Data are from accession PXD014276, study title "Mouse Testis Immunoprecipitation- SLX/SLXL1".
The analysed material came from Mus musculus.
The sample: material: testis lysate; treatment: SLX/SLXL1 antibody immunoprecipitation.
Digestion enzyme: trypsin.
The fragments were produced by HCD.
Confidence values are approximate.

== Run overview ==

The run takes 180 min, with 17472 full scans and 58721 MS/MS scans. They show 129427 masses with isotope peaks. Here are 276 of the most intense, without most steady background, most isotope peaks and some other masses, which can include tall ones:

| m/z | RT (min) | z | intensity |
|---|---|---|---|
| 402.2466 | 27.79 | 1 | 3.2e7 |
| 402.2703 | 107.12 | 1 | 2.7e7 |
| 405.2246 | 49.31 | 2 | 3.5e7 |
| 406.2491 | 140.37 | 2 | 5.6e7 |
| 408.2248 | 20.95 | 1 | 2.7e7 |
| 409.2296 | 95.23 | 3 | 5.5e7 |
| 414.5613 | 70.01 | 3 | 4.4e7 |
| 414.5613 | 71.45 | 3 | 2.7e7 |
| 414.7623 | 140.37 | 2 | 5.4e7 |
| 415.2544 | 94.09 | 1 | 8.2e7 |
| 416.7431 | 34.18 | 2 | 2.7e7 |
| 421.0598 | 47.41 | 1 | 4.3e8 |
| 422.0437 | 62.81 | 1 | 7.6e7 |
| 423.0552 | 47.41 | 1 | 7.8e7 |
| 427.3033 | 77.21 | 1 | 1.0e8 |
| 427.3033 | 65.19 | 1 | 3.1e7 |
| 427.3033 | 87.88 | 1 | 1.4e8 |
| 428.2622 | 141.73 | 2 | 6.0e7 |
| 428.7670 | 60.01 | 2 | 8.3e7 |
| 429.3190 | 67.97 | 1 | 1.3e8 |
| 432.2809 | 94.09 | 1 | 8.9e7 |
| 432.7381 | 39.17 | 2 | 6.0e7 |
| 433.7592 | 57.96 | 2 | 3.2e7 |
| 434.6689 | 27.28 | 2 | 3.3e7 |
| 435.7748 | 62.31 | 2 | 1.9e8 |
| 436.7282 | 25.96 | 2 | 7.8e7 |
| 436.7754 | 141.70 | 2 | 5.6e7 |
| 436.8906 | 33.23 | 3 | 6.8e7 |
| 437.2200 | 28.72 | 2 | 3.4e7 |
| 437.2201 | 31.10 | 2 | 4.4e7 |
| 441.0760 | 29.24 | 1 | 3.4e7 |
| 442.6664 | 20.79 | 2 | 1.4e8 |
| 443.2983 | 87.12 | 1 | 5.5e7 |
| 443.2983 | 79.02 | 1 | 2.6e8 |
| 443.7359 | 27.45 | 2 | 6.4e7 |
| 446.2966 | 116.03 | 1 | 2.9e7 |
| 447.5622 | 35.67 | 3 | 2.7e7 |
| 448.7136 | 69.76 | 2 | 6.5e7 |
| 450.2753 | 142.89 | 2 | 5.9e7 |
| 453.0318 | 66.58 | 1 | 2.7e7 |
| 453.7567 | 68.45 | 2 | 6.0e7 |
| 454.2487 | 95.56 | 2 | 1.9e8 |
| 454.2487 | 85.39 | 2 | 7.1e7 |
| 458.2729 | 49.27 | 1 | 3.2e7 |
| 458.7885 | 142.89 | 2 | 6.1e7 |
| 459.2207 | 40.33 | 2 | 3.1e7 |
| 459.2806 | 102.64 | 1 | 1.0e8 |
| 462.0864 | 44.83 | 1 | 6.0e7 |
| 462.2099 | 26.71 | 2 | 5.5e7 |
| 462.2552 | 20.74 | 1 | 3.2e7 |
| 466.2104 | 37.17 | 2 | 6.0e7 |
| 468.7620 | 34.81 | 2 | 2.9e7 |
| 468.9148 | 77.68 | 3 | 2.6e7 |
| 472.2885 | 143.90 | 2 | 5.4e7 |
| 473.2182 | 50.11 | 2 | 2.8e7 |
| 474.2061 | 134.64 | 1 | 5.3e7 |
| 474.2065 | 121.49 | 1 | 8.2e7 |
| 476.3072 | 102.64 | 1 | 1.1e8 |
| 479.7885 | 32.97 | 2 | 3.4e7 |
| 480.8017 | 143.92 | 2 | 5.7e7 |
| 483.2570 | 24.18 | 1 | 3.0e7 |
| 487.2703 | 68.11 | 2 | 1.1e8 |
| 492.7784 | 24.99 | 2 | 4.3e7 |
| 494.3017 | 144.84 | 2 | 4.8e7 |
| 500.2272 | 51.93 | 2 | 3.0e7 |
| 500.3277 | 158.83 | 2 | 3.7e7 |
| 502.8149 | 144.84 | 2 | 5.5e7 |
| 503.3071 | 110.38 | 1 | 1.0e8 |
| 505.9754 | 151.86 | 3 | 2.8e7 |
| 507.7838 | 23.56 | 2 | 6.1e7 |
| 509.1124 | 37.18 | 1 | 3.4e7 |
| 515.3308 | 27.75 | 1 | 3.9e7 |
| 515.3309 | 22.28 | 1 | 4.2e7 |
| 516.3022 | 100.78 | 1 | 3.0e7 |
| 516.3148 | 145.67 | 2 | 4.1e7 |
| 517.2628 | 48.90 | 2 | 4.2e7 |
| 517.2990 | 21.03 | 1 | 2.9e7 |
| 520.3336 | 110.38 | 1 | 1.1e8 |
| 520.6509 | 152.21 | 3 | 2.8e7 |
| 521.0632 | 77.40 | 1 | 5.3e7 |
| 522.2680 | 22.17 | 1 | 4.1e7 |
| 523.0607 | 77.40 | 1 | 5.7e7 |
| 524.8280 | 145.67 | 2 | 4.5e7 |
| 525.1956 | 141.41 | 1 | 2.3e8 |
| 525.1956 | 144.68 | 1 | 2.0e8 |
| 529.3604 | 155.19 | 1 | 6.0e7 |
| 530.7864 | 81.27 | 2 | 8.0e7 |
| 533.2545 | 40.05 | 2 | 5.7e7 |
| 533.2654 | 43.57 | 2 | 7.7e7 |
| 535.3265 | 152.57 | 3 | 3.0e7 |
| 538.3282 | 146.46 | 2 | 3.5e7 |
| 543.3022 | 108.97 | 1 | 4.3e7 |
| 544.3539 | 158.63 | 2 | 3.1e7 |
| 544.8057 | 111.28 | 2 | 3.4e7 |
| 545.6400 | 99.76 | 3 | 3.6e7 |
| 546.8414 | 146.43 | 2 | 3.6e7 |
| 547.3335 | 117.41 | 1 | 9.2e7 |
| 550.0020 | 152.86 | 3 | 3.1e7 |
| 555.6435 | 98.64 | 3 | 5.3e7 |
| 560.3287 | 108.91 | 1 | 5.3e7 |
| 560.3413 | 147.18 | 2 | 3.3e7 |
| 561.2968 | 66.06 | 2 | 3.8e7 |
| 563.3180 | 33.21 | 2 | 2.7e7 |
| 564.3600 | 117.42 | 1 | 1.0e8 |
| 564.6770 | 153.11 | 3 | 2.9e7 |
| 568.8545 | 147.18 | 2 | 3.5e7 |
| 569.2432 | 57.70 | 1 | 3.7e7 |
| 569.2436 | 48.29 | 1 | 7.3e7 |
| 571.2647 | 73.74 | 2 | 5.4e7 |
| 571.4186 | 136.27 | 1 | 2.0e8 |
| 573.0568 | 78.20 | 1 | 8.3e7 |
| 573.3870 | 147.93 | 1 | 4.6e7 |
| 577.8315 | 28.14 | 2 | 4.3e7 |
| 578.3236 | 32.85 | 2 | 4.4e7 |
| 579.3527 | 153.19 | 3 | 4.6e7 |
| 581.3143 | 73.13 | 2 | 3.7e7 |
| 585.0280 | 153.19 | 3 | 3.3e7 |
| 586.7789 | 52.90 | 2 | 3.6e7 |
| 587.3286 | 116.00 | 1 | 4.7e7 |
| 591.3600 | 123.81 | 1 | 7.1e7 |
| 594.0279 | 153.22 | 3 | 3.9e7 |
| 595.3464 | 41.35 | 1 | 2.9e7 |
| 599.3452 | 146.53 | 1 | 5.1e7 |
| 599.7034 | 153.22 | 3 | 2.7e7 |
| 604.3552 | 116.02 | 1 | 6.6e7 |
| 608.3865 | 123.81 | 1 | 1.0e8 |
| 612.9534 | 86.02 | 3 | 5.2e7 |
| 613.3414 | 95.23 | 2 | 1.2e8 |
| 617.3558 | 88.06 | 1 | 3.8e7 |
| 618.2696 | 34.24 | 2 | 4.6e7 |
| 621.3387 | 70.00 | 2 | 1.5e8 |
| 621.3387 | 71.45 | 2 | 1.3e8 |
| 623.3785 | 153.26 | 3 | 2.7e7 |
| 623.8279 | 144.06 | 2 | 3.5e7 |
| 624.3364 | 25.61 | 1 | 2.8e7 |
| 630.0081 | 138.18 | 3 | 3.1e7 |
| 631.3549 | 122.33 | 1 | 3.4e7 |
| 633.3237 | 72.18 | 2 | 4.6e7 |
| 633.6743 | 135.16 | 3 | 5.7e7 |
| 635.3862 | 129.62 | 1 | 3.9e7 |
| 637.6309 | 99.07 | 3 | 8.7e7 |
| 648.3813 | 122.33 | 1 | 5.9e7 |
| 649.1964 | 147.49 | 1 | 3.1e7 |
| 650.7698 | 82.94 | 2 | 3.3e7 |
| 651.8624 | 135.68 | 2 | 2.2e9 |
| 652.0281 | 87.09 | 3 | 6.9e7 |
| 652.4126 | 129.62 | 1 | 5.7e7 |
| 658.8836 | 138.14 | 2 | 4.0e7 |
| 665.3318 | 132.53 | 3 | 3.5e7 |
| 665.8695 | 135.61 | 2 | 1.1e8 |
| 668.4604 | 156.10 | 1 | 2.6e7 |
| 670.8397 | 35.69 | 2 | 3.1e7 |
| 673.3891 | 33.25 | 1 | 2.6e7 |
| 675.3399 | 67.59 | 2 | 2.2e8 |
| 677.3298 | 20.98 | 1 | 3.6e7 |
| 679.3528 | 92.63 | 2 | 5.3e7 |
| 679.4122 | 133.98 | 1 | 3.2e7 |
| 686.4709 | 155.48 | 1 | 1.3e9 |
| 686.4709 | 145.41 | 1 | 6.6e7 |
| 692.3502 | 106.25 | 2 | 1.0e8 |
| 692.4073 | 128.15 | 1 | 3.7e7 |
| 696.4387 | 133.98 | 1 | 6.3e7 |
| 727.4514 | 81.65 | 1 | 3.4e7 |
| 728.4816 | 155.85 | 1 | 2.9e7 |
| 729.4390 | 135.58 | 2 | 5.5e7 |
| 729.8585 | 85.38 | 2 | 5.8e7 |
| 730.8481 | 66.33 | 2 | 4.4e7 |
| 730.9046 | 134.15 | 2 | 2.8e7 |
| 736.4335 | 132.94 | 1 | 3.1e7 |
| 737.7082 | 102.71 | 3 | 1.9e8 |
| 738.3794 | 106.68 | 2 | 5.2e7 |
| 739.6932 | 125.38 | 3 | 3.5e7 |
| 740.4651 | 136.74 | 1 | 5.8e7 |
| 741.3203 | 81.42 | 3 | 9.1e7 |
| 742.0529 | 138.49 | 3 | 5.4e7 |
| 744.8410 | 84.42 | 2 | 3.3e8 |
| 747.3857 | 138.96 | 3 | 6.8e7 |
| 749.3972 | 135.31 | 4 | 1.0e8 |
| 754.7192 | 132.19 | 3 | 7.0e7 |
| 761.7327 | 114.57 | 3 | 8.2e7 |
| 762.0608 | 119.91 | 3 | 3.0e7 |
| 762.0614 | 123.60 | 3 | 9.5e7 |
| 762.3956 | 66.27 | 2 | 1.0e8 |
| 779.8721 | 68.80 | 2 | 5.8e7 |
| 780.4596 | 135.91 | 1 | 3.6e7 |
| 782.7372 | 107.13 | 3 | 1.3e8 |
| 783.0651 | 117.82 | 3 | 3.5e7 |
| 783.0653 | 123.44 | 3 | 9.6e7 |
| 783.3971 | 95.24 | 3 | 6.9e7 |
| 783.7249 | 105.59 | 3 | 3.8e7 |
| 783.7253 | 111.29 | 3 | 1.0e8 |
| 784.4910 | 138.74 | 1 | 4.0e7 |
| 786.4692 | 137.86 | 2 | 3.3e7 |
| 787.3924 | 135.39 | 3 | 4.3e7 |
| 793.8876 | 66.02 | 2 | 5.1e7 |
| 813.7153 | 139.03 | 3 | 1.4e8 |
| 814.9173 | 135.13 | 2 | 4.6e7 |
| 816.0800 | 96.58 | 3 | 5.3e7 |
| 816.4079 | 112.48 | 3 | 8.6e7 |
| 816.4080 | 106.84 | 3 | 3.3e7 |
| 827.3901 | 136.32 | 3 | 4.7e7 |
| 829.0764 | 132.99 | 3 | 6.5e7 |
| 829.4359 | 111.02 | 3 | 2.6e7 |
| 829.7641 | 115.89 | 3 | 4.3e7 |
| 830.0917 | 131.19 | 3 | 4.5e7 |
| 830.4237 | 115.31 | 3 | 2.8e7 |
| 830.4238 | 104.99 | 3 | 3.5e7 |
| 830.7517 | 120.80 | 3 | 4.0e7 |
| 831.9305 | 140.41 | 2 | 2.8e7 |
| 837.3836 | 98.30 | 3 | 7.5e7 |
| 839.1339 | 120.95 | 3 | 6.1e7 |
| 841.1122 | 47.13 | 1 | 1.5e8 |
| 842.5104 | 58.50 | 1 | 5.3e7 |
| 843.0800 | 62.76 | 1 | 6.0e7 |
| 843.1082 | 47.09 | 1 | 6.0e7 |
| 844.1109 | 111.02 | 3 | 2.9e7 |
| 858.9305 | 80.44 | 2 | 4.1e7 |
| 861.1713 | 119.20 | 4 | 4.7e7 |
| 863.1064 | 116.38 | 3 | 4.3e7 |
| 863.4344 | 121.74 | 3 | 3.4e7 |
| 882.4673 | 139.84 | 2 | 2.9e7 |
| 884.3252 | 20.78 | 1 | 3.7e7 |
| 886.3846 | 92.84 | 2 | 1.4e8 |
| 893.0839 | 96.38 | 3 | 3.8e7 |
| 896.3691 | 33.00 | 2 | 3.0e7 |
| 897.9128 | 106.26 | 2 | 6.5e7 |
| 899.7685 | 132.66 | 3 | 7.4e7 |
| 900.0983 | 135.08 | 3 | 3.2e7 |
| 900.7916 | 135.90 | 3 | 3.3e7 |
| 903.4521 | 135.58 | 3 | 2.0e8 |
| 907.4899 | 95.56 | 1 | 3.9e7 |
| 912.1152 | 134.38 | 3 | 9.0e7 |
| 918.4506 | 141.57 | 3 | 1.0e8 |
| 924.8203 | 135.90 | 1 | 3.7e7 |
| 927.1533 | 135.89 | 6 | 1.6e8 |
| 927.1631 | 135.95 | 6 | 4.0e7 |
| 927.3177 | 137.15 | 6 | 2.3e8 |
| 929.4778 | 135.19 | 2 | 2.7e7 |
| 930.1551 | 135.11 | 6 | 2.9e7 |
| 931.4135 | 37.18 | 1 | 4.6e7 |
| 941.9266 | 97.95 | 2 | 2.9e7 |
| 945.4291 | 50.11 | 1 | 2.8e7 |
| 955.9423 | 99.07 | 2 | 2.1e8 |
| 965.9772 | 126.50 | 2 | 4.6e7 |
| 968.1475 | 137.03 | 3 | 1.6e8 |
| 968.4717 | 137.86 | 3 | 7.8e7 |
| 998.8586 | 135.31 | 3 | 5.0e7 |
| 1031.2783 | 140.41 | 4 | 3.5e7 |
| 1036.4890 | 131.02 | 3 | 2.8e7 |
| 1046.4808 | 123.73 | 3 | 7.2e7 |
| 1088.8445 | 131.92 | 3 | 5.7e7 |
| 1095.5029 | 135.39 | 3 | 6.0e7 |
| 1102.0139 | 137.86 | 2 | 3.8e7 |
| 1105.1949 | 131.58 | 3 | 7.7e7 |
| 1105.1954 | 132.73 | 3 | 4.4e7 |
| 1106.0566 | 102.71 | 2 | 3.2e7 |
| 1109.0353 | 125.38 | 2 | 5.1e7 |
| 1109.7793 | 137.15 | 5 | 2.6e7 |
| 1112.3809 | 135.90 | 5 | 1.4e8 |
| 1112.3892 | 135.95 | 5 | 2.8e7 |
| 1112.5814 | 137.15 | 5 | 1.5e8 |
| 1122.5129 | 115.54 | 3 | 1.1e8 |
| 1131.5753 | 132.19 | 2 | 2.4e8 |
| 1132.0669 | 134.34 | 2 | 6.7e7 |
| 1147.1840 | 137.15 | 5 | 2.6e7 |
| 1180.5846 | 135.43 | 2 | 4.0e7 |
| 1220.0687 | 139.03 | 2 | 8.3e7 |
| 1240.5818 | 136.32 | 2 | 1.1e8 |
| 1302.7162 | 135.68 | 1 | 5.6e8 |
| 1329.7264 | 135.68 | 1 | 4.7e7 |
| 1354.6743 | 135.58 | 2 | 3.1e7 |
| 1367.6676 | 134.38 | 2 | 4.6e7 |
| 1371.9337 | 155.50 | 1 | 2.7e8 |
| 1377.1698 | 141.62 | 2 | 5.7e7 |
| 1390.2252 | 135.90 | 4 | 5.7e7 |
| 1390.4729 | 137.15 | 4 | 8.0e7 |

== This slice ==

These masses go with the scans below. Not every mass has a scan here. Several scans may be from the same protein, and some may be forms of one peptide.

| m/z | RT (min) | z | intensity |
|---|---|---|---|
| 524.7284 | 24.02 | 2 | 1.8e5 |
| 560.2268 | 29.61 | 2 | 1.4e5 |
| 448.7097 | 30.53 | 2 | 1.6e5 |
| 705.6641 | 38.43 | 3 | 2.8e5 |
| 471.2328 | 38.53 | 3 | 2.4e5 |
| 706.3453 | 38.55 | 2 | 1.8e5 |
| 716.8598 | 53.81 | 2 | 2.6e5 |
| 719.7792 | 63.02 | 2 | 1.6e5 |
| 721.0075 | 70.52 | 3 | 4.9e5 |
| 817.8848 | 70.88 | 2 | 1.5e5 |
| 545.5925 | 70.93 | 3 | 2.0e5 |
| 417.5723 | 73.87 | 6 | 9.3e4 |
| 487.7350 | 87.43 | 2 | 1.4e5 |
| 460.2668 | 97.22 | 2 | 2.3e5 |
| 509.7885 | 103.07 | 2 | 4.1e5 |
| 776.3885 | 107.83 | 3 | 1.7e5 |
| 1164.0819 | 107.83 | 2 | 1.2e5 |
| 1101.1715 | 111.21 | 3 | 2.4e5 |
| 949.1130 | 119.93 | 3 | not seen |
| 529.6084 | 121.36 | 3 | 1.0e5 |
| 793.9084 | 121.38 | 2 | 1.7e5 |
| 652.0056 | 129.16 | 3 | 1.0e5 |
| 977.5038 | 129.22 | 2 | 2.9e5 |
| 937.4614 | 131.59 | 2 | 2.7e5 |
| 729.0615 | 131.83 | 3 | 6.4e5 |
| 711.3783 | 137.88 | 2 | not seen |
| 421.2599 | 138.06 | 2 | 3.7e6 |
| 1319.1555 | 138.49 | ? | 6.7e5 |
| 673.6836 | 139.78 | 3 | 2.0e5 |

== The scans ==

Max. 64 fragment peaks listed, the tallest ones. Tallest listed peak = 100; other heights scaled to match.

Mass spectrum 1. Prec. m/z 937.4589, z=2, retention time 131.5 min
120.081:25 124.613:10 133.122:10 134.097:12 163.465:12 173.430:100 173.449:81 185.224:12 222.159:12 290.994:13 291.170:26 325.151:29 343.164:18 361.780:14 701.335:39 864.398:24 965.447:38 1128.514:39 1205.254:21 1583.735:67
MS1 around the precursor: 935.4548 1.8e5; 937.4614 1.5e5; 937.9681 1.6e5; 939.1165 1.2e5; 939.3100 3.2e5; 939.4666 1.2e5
Call: unknown

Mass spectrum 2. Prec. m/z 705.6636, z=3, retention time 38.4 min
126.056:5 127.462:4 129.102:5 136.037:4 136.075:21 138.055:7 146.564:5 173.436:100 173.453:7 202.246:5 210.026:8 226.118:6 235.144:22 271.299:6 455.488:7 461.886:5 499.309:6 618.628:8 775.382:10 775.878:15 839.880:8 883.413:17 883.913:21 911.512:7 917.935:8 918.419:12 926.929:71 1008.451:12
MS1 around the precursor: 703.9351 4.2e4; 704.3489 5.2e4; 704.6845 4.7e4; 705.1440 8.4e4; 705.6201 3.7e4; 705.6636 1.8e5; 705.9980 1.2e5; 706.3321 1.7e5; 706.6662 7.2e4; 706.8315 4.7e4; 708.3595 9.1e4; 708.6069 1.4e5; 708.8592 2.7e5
Call: VYSSESSTHSGTSFTERPR
Estimated confidence: good, 90%
From: RIKEN cDNA 2810408A11 gene (2810408A11Rik, Q6NSU2)
Fragment assignments: 775.382 = y14²⁺; 839.880 = y15²⁺; 883.413 = y16²⁺; 926.929 = y17²⁺; 1008.451 = y18²⁺; 917.935 = y17-H2O²⁺; 918.419 = y17-NH3²⁺; 235.144 = a2; 136.075 = Y immonium; 775.878 = y14²⁺ 13C; 883.913 = y16²⁺ 13C

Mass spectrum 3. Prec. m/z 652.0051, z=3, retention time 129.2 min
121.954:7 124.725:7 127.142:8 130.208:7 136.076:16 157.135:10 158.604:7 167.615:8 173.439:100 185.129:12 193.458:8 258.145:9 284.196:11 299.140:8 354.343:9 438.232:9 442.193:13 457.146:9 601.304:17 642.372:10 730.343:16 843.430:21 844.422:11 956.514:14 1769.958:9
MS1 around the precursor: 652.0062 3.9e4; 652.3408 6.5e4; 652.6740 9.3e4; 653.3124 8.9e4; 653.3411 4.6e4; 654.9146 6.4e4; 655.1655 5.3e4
Call: LAVLC(cam)PSQELLEYYQK
Estimated confidence: good, 90%
From: Coiled-coil domain-containing protein 77 (Ccdc77, Q9CZH8)
Fragment assignments: 438.232 = y3; 601.304 = y4; 730.343 = y5; 843.430 = y6; 956.514 = y7; 185.129 = b2; 284.196 = b3; 258.145 = y2-NH3; 157.135 = a2; 442.193 = internal-PSQE; 136.076 = Y immonium

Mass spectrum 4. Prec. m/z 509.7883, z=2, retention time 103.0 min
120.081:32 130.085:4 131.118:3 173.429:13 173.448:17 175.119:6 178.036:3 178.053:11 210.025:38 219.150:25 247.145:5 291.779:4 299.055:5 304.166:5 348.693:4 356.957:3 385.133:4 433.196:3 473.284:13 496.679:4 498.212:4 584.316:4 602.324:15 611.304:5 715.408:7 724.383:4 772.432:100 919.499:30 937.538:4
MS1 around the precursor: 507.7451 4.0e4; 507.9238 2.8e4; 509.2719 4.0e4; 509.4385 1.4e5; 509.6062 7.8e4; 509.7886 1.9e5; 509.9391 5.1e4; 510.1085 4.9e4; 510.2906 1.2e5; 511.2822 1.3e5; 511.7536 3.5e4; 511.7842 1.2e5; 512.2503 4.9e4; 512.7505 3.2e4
Call: VFGLENALR
Estimated confidence: firm, 99%
From: Coiled-coil domain-containing protein 77 (Ccdc77, Q9CZH8)
Fragment assignments: 175.119 = y1; 473.284 = y4; 602.324 = y5; 715.408 = y6; 772.432 = y7; 919.499 = y8; 247.145 = b2; 304.166 = b3; 584.316 = y5-H2O; 219.150 = a2; 120.081 = F immonium

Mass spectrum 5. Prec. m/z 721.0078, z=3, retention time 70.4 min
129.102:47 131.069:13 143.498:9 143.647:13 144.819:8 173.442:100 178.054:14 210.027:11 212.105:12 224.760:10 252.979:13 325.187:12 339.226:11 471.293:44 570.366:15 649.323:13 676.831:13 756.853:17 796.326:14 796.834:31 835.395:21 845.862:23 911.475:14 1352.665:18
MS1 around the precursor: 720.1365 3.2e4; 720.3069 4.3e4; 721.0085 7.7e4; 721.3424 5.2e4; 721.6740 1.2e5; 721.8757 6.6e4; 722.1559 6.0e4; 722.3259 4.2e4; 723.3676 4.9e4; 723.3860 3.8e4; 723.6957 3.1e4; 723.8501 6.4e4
Call: KYEDIC(cam)PSTHNMDVPNIK
Estimated confidence: tentative, 60%
From: Eukaryotic translation initiation factor 5A-1 (Eif5a, P63242) (or a close relative), if the peptide is right
Fragment assignments: 471.293 = y4; 570.366 = y5; 1352.665 = y12; 676.831 = y12²⁺; 756.853 = y13²⁺; 649.323 = b5; 796.326 = b13²⁺; 845.862 = b14²⁺; 129.102 = y1-H2O; 325.187 = internal-PNI

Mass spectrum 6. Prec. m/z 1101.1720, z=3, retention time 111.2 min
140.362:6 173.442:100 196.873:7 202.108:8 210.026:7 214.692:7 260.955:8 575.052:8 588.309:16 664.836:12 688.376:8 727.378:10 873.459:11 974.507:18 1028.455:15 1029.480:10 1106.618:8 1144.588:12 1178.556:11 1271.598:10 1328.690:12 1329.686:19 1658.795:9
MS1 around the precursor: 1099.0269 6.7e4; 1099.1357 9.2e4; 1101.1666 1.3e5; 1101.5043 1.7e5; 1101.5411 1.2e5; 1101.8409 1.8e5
Call: SGSRPELGEDIEDEEQDSPSGLTWVTENPK
Estimated confidence: good, 90%
From: RIKEN cDNA 2810408A11 gene (2810408A11Rik, Q6NSU2)
Fragment assignments: 588.309 = y5; 873.459 = y7; 974.507 = y8; 1144.588 = y10; 1328.690 = y12; 664.836 = y12²⁺; 1658.795 = y15; 727.378 = b7; 1028.455 = b10; 1329.686 = y12 13C

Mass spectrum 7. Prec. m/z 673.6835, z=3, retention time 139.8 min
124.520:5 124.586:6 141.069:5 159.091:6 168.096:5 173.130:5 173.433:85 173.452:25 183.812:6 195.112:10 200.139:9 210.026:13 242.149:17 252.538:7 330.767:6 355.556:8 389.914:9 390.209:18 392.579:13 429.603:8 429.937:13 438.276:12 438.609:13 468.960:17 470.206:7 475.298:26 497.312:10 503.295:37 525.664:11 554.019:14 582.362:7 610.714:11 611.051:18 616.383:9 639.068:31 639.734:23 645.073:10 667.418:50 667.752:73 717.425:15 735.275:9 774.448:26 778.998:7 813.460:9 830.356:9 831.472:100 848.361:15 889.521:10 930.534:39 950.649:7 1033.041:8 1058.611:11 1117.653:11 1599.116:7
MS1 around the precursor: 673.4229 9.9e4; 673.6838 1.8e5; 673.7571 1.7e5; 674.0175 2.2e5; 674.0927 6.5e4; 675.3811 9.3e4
Call: WDC(cam)VSSILQVGGTIIGSAR
Estimated confidence: firm, 99%
From: ATP-dependent 6-phosphofructokinase, platelet type (Pfkp, Q9WUA3)
Fragment assignments: 390.209 = y4; 503.295 = y5; 616.383 = y6; 717.425 = y7; 774.448 = y8; 831.472 = y9; 930.534 = y10; 1058.611 = y11; 735.275 = b6; 848.361 = b7; 813.460 = y9-H2O; 830.356 = b7-H2O; 159.091 = W immonium

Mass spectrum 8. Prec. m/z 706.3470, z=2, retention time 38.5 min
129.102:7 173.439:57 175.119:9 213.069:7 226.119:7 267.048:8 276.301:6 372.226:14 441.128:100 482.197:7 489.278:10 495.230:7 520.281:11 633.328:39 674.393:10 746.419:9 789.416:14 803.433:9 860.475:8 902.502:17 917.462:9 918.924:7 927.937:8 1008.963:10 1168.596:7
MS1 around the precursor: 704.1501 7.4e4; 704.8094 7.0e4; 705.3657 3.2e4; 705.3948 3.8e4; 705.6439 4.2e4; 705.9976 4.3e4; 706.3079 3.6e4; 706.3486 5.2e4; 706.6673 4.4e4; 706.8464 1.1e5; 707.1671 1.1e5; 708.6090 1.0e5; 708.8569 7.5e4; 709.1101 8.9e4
Call: DQEHLDKEIER
Estimated confidence: firm, 99%
From: p53 and DNA damage-regulated protein 1 (Pdrg1, P59048)
Fragment assignments: 175.119 = y1; 674.393 = y5; 789.416 = y6; 902.502 = y7; 520.281 = y8²⁺; 1168.596 = y9

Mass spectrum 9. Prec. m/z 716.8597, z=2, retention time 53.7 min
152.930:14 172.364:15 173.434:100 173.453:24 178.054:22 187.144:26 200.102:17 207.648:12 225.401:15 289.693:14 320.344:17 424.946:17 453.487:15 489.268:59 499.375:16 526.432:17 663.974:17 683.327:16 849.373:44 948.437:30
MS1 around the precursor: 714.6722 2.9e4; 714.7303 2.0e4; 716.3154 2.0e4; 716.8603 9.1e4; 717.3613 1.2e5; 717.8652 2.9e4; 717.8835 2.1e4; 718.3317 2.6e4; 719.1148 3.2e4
Call: TLQAAVAC(cam)EPSASK
Estimated confidence: tentative, 60%
From: Coiled-coil domain-containing protein 77 (Ccdc77, Q9CZH8), if the peptide is right
Fragment assignments: 489.268 = y5; 849.373 = y8; 948.437 = y9; 187.144 = a2

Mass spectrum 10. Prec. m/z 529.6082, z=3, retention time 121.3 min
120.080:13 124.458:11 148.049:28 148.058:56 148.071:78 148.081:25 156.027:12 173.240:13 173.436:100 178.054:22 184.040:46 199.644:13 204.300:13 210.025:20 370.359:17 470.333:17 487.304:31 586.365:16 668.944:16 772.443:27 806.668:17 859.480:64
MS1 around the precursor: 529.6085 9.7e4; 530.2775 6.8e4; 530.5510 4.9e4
Call: SQDLFHSWVAQLR
Estimated confidence: good, 90%
From: Oxysterol-binding protein (Osbpl7, A2A716)
Fragment assignments: 487.304 = y4; 586.365 = y5; 772.443 = y6; 859.480 = y7; 120.080 = F immonium

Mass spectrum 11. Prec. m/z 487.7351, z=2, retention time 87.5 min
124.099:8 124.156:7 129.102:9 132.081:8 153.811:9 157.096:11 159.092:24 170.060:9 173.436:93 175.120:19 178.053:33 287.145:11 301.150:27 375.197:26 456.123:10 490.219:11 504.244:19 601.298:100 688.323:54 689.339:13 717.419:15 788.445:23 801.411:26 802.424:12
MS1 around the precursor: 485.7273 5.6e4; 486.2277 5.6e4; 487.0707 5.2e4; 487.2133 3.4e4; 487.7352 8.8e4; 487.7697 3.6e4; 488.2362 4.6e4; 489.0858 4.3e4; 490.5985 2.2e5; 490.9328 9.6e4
Call: (ac)-MLSPEAER
Estimated confidence: firm, 99%
From: p53 and DNA damage-regulated protein 1 (Pdrg1, P59048)
Fragment assignments: 175.120 = y1; 375.197 = y3; 504.244 = y4; 601.298 = y5; 301.150 = y5²⁺; 688.323 = y6; 801.411 = y7; 287.145 = b2

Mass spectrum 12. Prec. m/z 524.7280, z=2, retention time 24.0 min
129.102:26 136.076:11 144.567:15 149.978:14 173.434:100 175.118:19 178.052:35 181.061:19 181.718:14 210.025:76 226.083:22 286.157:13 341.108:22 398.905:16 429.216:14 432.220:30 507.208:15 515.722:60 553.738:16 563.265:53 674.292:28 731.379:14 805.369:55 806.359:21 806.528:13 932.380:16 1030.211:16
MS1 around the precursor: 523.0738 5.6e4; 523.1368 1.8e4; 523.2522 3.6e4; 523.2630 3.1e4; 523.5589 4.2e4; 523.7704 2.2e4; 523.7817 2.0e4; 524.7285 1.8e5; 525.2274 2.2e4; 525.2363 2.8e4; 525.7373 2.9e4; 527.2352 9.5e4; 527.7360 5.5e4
Call: QDNQMQER
Estimated confidence: firm, 98%
From: Testis-expressed protein 54 (Tex54, G3UW99)
Fragment assignments: 175.118 = y1; 432.220 = y3; 563.265 = y4; 805.369 = y6; 674.292 = y5-NH3; 226.083 = b2-H2O; 341.108 = b3-NH3; 515.722 = precursor-H2O²⁺

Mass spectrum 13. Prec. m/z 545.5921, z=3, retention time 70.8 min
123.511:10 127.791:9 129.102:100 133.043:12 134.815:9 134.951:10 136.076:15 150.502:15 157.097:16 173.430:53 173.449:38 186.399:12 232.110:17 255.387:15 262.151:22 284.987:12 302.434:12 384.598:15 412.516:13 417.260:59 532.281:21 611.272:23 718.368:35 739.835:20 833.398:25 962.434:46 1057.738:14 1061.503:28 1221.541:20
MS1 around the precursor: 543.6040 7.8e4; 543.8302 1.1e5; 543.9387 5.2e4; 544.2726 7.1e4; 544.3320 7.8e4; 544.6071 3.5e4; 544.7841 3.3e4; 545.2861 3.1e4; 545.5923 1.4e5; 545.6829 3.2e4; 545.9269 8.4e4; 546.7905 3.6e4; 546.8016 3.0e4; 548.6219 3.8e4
Call: GVASVC(cam)VEDWN(deam)NRK
Estimated confidence: good, 95%
From: Immunoglobulin heavy constant mu (Ighm, P01872)
Fragment assignments: 417.260 = y3; 532.281 = y4; 718.368 = y5; 833.398 = y6; 962.434 = y7; 1061.503 = y8; 1221.541 = y9; 611.272 = y9²⁺; 739.835 = y12²⁺; 157.097 = b2; 129.102 = a2; 133.043 = C(cam) immonium

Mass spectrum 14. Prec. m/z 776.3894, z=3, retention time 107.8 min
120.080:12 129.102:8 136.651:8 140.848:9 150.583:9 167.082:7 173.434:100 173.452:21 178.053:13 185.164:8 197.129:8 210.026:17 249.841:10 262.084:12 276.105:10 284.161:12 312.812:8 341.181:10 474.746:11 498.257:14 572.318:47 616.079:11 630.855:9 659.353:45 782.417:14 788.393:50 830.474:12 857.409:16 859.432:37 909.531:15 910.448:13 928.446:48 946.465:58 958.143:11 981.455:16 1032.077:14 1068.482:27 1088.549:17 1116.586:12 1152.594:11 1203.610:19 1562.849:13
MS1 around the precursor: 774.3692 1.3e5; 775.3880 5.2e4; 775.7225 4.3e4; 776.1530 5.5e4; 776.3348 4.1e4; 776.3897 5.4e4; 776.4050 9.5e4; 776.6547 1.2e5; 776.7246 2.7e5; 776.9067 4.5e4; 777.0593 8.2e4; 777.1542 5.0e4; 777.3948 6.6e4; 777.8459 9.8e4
Call: (ac)-MEKPESLAPVSGLSAESPGGVSR
Estimated confidence: good, 90%
From: RIKEN cDNA 2810408A11 gene (2810408A11Rik, Q6NSU2)
Fragment assignments: 572.318 = y6; 659.353 = y7; 788.393 = y8; 859.432 = y9; 946.465 = y10; 1116.586 = y12; 1203.610 = y13; 857.409 = b7; 928.446 = b8; 910.448 = b8-H2O; 197.129 = internal-PV; 284.161 = internal-PVS; 341.181 = internal-PVSG; 498.257 = internal-PESLA

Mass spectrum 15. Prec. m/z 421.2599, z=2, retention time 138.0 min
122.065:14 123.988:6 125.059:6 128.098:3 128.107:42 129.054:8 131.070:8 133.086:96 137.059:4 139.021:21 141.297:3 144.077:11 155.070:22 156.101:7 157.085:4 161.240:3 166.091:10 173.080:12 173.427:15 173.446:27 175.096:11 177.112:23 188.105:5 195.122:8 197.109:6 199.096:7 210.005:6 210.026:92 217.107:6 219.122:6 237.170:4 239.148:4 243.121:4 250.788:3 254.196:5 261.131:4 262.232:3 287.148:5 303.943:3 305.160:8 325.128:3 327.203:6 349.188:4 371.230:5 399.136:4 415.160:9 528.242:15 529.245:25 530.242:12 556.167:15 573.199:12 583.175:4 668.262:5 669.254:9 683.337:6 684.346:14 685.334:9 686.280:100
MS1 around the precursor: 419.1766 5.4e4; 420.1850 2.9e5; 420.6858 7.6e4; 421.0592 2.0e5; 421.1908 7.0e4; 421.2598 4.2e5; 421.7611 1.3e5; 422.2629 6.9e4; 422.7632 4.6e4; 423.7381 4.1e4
Call: not identified

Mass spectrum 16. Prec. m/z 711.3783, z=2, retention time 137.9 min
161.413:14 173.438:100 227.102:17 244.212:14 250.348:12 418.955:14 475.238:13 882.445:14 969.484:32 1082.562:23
Call: EPLLEC(cam)YTKLR
Estimated confidence: good, 90%
From: tRNA (adenine(58)-N(1))-methyltransferase non-catalytic subunit TRM6 (Trmt6, Q8CE96)
Fragment assignments: 969.484 = y7; 1082.562 = y8; 227.102 = b2

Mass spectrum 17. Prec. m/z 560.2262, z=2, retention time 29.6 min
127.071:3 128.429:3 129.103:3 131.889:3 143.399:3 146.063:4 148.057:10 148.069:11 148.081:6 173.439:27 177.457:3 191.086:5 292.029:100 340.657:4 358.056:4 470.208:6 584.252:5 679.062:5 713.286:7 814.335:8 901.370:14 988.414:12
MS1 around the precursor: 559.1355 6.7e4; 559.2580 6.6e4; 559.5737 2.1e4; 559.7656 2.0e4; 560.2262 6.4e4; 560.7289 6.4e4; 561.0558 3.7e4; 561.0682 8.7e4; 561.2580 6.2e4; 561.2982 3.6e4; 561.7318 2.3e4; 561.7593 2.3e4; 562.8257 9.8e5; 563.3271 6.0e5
Call: MSSTENC(cam)YK
Estimated confidence: firm, 99%
From: Gamma-tubulin complex component 3 (Tubgcp3, P58854)
Fragment assignments: 470.208 = y3; 584.252 = y4; 713.286 = y5; 814.335 = y6; 901.370 = y7; 988.414 = y8; 129.103 = y1-H2O; 191.086 = a2

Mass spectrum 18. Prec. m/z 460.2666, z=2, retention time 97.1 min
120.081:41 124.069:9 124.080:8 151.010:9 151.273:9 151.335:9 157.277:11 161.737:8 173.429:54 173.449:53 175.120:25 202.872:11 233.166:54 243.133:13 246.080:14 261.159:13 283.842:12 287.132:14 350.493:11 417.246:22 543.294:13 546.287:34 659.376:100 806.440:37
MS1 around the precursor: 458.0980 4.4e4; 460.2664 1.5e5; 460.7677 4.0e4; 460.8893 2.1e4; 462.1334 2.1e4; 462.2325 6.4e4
Call: LFLEIER
Estimated confidence: firm, 99%
From: Zona pellucida sperm-binding protein 3 receptor (Zp3r, Q60736)
Fragment assignments: 175.120 = y1; 417.246 = y3; 546.287 = y4; 659.376 = y5; 806.440 = y6; 261.159 = b2; 287.132 = y2-NH3; 233.166 = a2; 243.133 = internal-LE; 120.081 = F immonium

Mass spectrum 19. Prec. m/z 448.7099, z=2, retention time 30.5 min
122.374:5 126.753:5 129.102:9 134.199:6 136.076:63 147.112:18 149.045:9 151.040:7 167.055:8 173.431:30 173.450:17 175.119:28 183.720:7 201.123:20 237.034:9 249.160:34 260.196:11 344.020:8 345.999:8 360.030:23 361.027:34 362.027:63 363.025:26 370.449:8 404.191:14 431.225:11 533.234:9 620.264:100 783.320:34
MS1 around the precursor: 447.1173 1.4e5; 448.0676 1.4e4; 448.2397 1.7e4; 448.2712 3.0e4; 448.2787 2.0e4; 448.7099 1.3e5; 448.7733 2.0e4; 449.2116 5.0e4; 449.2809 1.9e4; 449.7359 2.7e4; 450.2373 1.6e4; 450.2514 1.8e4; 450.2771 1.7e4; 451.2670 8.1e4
Call: LYSENDR
Estimated confidence: firm, 99%
From: Coiled-coil domain-containing protein 77 (Ccdc77, Q9CZH8)
Fragment assignments: 175.119 = y1; 404.191 = y3; 533.234 = y4; 620.264 = y5; 783.320 = y6; 249.160 = a2; 136.076 = Y immonium

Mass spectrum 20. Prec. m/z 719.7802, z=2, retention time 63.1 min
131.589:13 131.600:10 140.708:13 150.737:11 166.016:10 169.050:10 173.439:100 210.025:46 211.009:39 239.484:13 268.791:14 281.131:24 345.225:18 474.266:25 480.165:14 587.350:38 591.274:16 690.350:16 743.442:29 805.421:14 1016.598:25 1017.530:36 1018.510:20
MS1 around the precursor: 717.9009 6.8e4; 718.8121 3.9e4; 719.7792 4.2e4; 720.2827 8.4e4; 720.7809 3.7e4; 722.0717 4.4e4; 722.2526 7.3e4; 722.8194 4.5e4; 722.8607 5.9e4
Call: unknown

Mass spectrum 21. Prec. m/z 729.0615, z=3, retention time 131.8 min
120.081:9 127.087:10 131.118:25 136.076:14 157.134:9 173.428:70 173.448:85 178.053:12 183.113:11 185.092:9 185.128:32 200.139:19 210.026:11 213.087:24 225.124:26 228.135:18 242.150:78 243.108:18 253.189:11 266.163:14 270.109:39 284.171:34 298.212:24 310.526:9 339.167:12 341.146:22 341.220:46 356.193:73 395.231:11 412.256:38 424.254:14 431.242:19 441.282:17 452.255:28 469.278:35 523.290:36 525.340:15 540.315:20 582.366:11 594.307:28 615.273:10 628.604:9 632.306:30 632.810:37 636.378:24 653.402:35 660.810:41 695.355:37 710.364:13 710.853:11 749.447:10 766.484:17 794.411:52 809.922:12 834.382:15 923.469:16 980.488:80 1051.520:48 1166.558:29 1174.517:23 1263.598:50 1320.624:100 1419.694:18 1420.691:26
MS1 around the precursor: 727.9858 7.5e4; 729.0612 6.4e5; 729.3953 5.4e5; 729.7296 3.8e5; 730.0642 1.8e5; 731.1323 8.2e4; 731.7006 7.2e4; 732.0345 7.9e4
Call: IQNLLALVGPDAGEVTYFHK
Estimated confidence: firm, 99%
From: Coiled-coil domain-containing protein 77 (Ccdc77, Q9CZH8)
Fragment assignments: 284.171 = y2; 431.242 = y3; 594.307 = y4; 695.355 = y5; 794.411 = y6; 923.469 = y7; 980.488 = y8; 1051.520 = y9; 1166.558 = y10; 1263.598 = y11; 632.306 = y11²⁺; 1320.624 = y12; 660.810 = y12²⁺; 1419.694 = y13; 242.150 = b2; 356.193 = b3; 469.278 = b4; 582.366 = b5; 653.402 = b6; 766.484 = b7; 266.163 = y2-H2O; 225.124 = b2-NH3; 339.167 = b3-NH3; 452.255 = b4-NH3; 636.378 = b6-NH3; 749.447 = b7-NH3; 441.282 = a4; 157.134 = internal-LA-CO; 185.092 = internal-PD-CO; 185.128 = internal-LA; 200.139 = internal-NL-CO; 213.087 = internal-PD; 228.135 = internal-NL; 243.108 = internal-QN; 270.109 = internal-GPD; 298.212 = internal-LLA; 341.146 = internal-GPDA; 341.220 = internal-NLL; 412.256 = internal-NLLA; 120.081 = F immonium; 136.076 = Y immonium; 632.810 = y11²⁺ 13C; 1420.691 = y13 13C

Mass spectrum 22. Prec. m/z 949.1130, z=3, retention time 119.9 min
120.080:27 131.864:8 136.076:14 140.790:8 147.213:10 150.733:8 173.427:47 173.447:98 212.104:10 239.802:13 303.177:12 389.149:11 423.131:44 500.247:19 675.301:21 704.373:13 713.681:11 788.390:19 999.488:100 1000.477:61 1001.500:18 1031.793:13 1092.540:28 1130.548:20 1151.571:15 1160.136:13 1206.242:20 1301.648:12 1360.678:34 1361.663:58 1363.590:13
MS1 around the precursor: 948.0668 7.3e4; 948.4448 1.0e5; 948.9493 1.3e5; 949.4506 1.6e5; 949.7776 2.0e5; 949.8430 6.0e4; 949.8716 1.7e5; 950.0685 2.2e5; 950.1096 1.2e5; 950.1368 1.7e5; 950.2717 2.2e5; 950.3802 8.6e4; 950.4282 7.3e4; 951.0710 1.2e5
Call: no confident match

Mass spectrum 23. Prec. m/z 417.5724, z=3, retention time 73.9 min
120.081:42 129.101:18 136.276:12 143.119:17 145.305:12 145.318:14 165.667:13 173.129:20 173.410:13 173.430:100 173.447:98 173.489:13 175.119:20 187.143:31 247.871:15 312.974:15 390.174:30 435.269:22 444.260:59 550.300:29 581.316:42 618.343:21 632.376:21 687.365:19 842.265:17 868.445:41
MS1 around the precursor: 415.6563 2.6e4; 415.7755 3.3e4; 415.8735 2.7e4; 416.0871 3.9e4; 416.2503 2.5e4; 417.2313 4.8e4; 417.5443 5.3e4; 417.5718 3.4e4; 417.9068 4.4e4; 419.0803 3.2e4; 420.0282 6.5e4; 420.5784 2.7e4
Call: VGIITWHPTAR
Estimated confidence: good, 90%
From: Coronin-1B (Coro1b, Q9WUM3)
Fragment assignments: 175.119 = y1; 444.260 = y4; 581.316 = y5; 868.445 = y7; 129.101 = a2

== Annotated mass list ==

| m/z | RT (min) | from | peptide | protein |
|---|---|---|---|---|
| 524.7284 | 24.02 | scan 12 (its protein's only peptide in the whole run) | QDNQMQER | Tex54 (rests on one peptide) |
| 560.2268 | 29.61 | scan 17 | MSSTENC(cam)YK | Tubgcp3 |
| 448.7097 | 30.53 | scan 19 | LYSENDR | Ccdc77 |
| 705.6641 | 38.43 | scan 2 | VYSSESSTHSGTSFTERPR | RIKEN cDNA 2810408A11 gene (Q6NSU2) |
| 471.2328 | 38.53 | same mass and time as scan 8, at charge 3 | DQEHLDKEIER | Pdrg1 |
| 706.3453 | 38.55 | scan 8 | DQEHLDKEIER | Pdrg1 |
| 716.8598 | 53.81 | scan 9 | TLQAAVAC(cam)EPSASK (uncertain) | Ccdc77, if the peptide is right |
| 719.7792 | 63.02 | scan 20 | unknown | - |
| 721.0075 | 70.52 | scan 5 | KYEDIC(cam)PSTHNMDVPNIK (uncertain) | Eif5a (or a close relative), if the peptide is right |
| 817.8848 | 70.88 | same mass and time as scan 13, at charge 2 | GVASVC(cam)VEDWN(deam)NRK | Ighm |
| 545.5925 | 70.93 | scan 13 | GVASVC(cam)VEDWN(deam)NRK | Ighm |
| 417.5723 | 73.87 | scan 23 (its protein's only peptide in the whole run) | VGIITWHPTAR | Coro1b (rests on one peptide) |
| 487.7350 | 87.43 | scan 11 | (ac)-MLSPEAER | Pdrg1 |
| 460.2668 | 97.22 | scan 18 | LFLEIER | Zp3r |
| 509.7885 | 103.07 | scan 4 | VFGLENALR | Ccdc77 |
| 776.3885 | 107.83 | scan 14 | (ac)-MEKPESLAPVSGLSAESPGGVSR | RIKEN cDNA 2810408A11 gene (Q6NSU2) |
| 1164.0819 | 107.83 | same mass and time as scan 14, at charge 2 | (ac)-MEKPESLAPVSGLSAESPGGVSR | RIKEN cDNA 2810408A11 gene (Q6NSU2) |
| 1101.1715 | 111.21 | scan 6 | SGSRPELGEDIEDEEQDSPSGLTWVTENPK | RIKEN cDNA 2810408A11 gene (Q6NSU2) |
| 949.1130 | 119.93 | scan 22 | unknown | - |
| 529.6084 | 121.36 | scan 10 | SQDLFHSWVAQLR | Osbpl7 |
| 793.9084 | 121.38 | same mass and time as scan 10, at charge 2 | SQDLFHSWVAQLR | Osbpl7 |
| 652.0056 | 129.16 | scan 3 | LAVLC(cam)PSQELLEYYQK | Ccdc77 |
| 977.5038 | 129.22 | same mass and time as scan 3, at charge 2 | LAVLC(cam)PSQELLEYYQK | Ccdc77 |
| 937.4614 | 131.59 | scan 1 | unknown | - |
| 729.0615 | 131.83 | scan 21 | IQNLLALVGPDAGEVTYFHK | Ccdc77 |
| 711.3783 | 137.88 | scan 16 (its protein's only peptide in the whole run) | EPLLEC(cam)YTKLR | Trmt6 (rests on one peptide) |
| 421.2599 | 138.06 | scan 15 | unknown | - |
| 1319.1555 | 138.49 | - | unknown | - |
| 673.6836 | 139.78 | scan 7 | WDC(cam)VSSILQVGGTIIGSAR | Pfkp |

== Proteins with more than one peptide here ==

- Scans 2, 6 and 14: 3 peptides of RIKEN cDNA 2810408A11 gene (2810408A11Rik, Q6NSU2). These scans cover residues 1-23, 113-131 and 357-386 of its 435 residues.
- Scans 3, 4, 19 and 21: 4 peptides of Coiled-coil domain-containing protein 77 (Ccdc77, Q9CZH8). These scans cover residues 51-66, 130-136, 148-167 and 479-487 of its 489 residues. Scan 9 may belong here too.
- Scans 8 and 11: 2 peptides of p53 and DNA damage-regulated protein 1 (Pdrg1, P59048). These scans cover residues 1-8 and 80-90 of its 133 residues.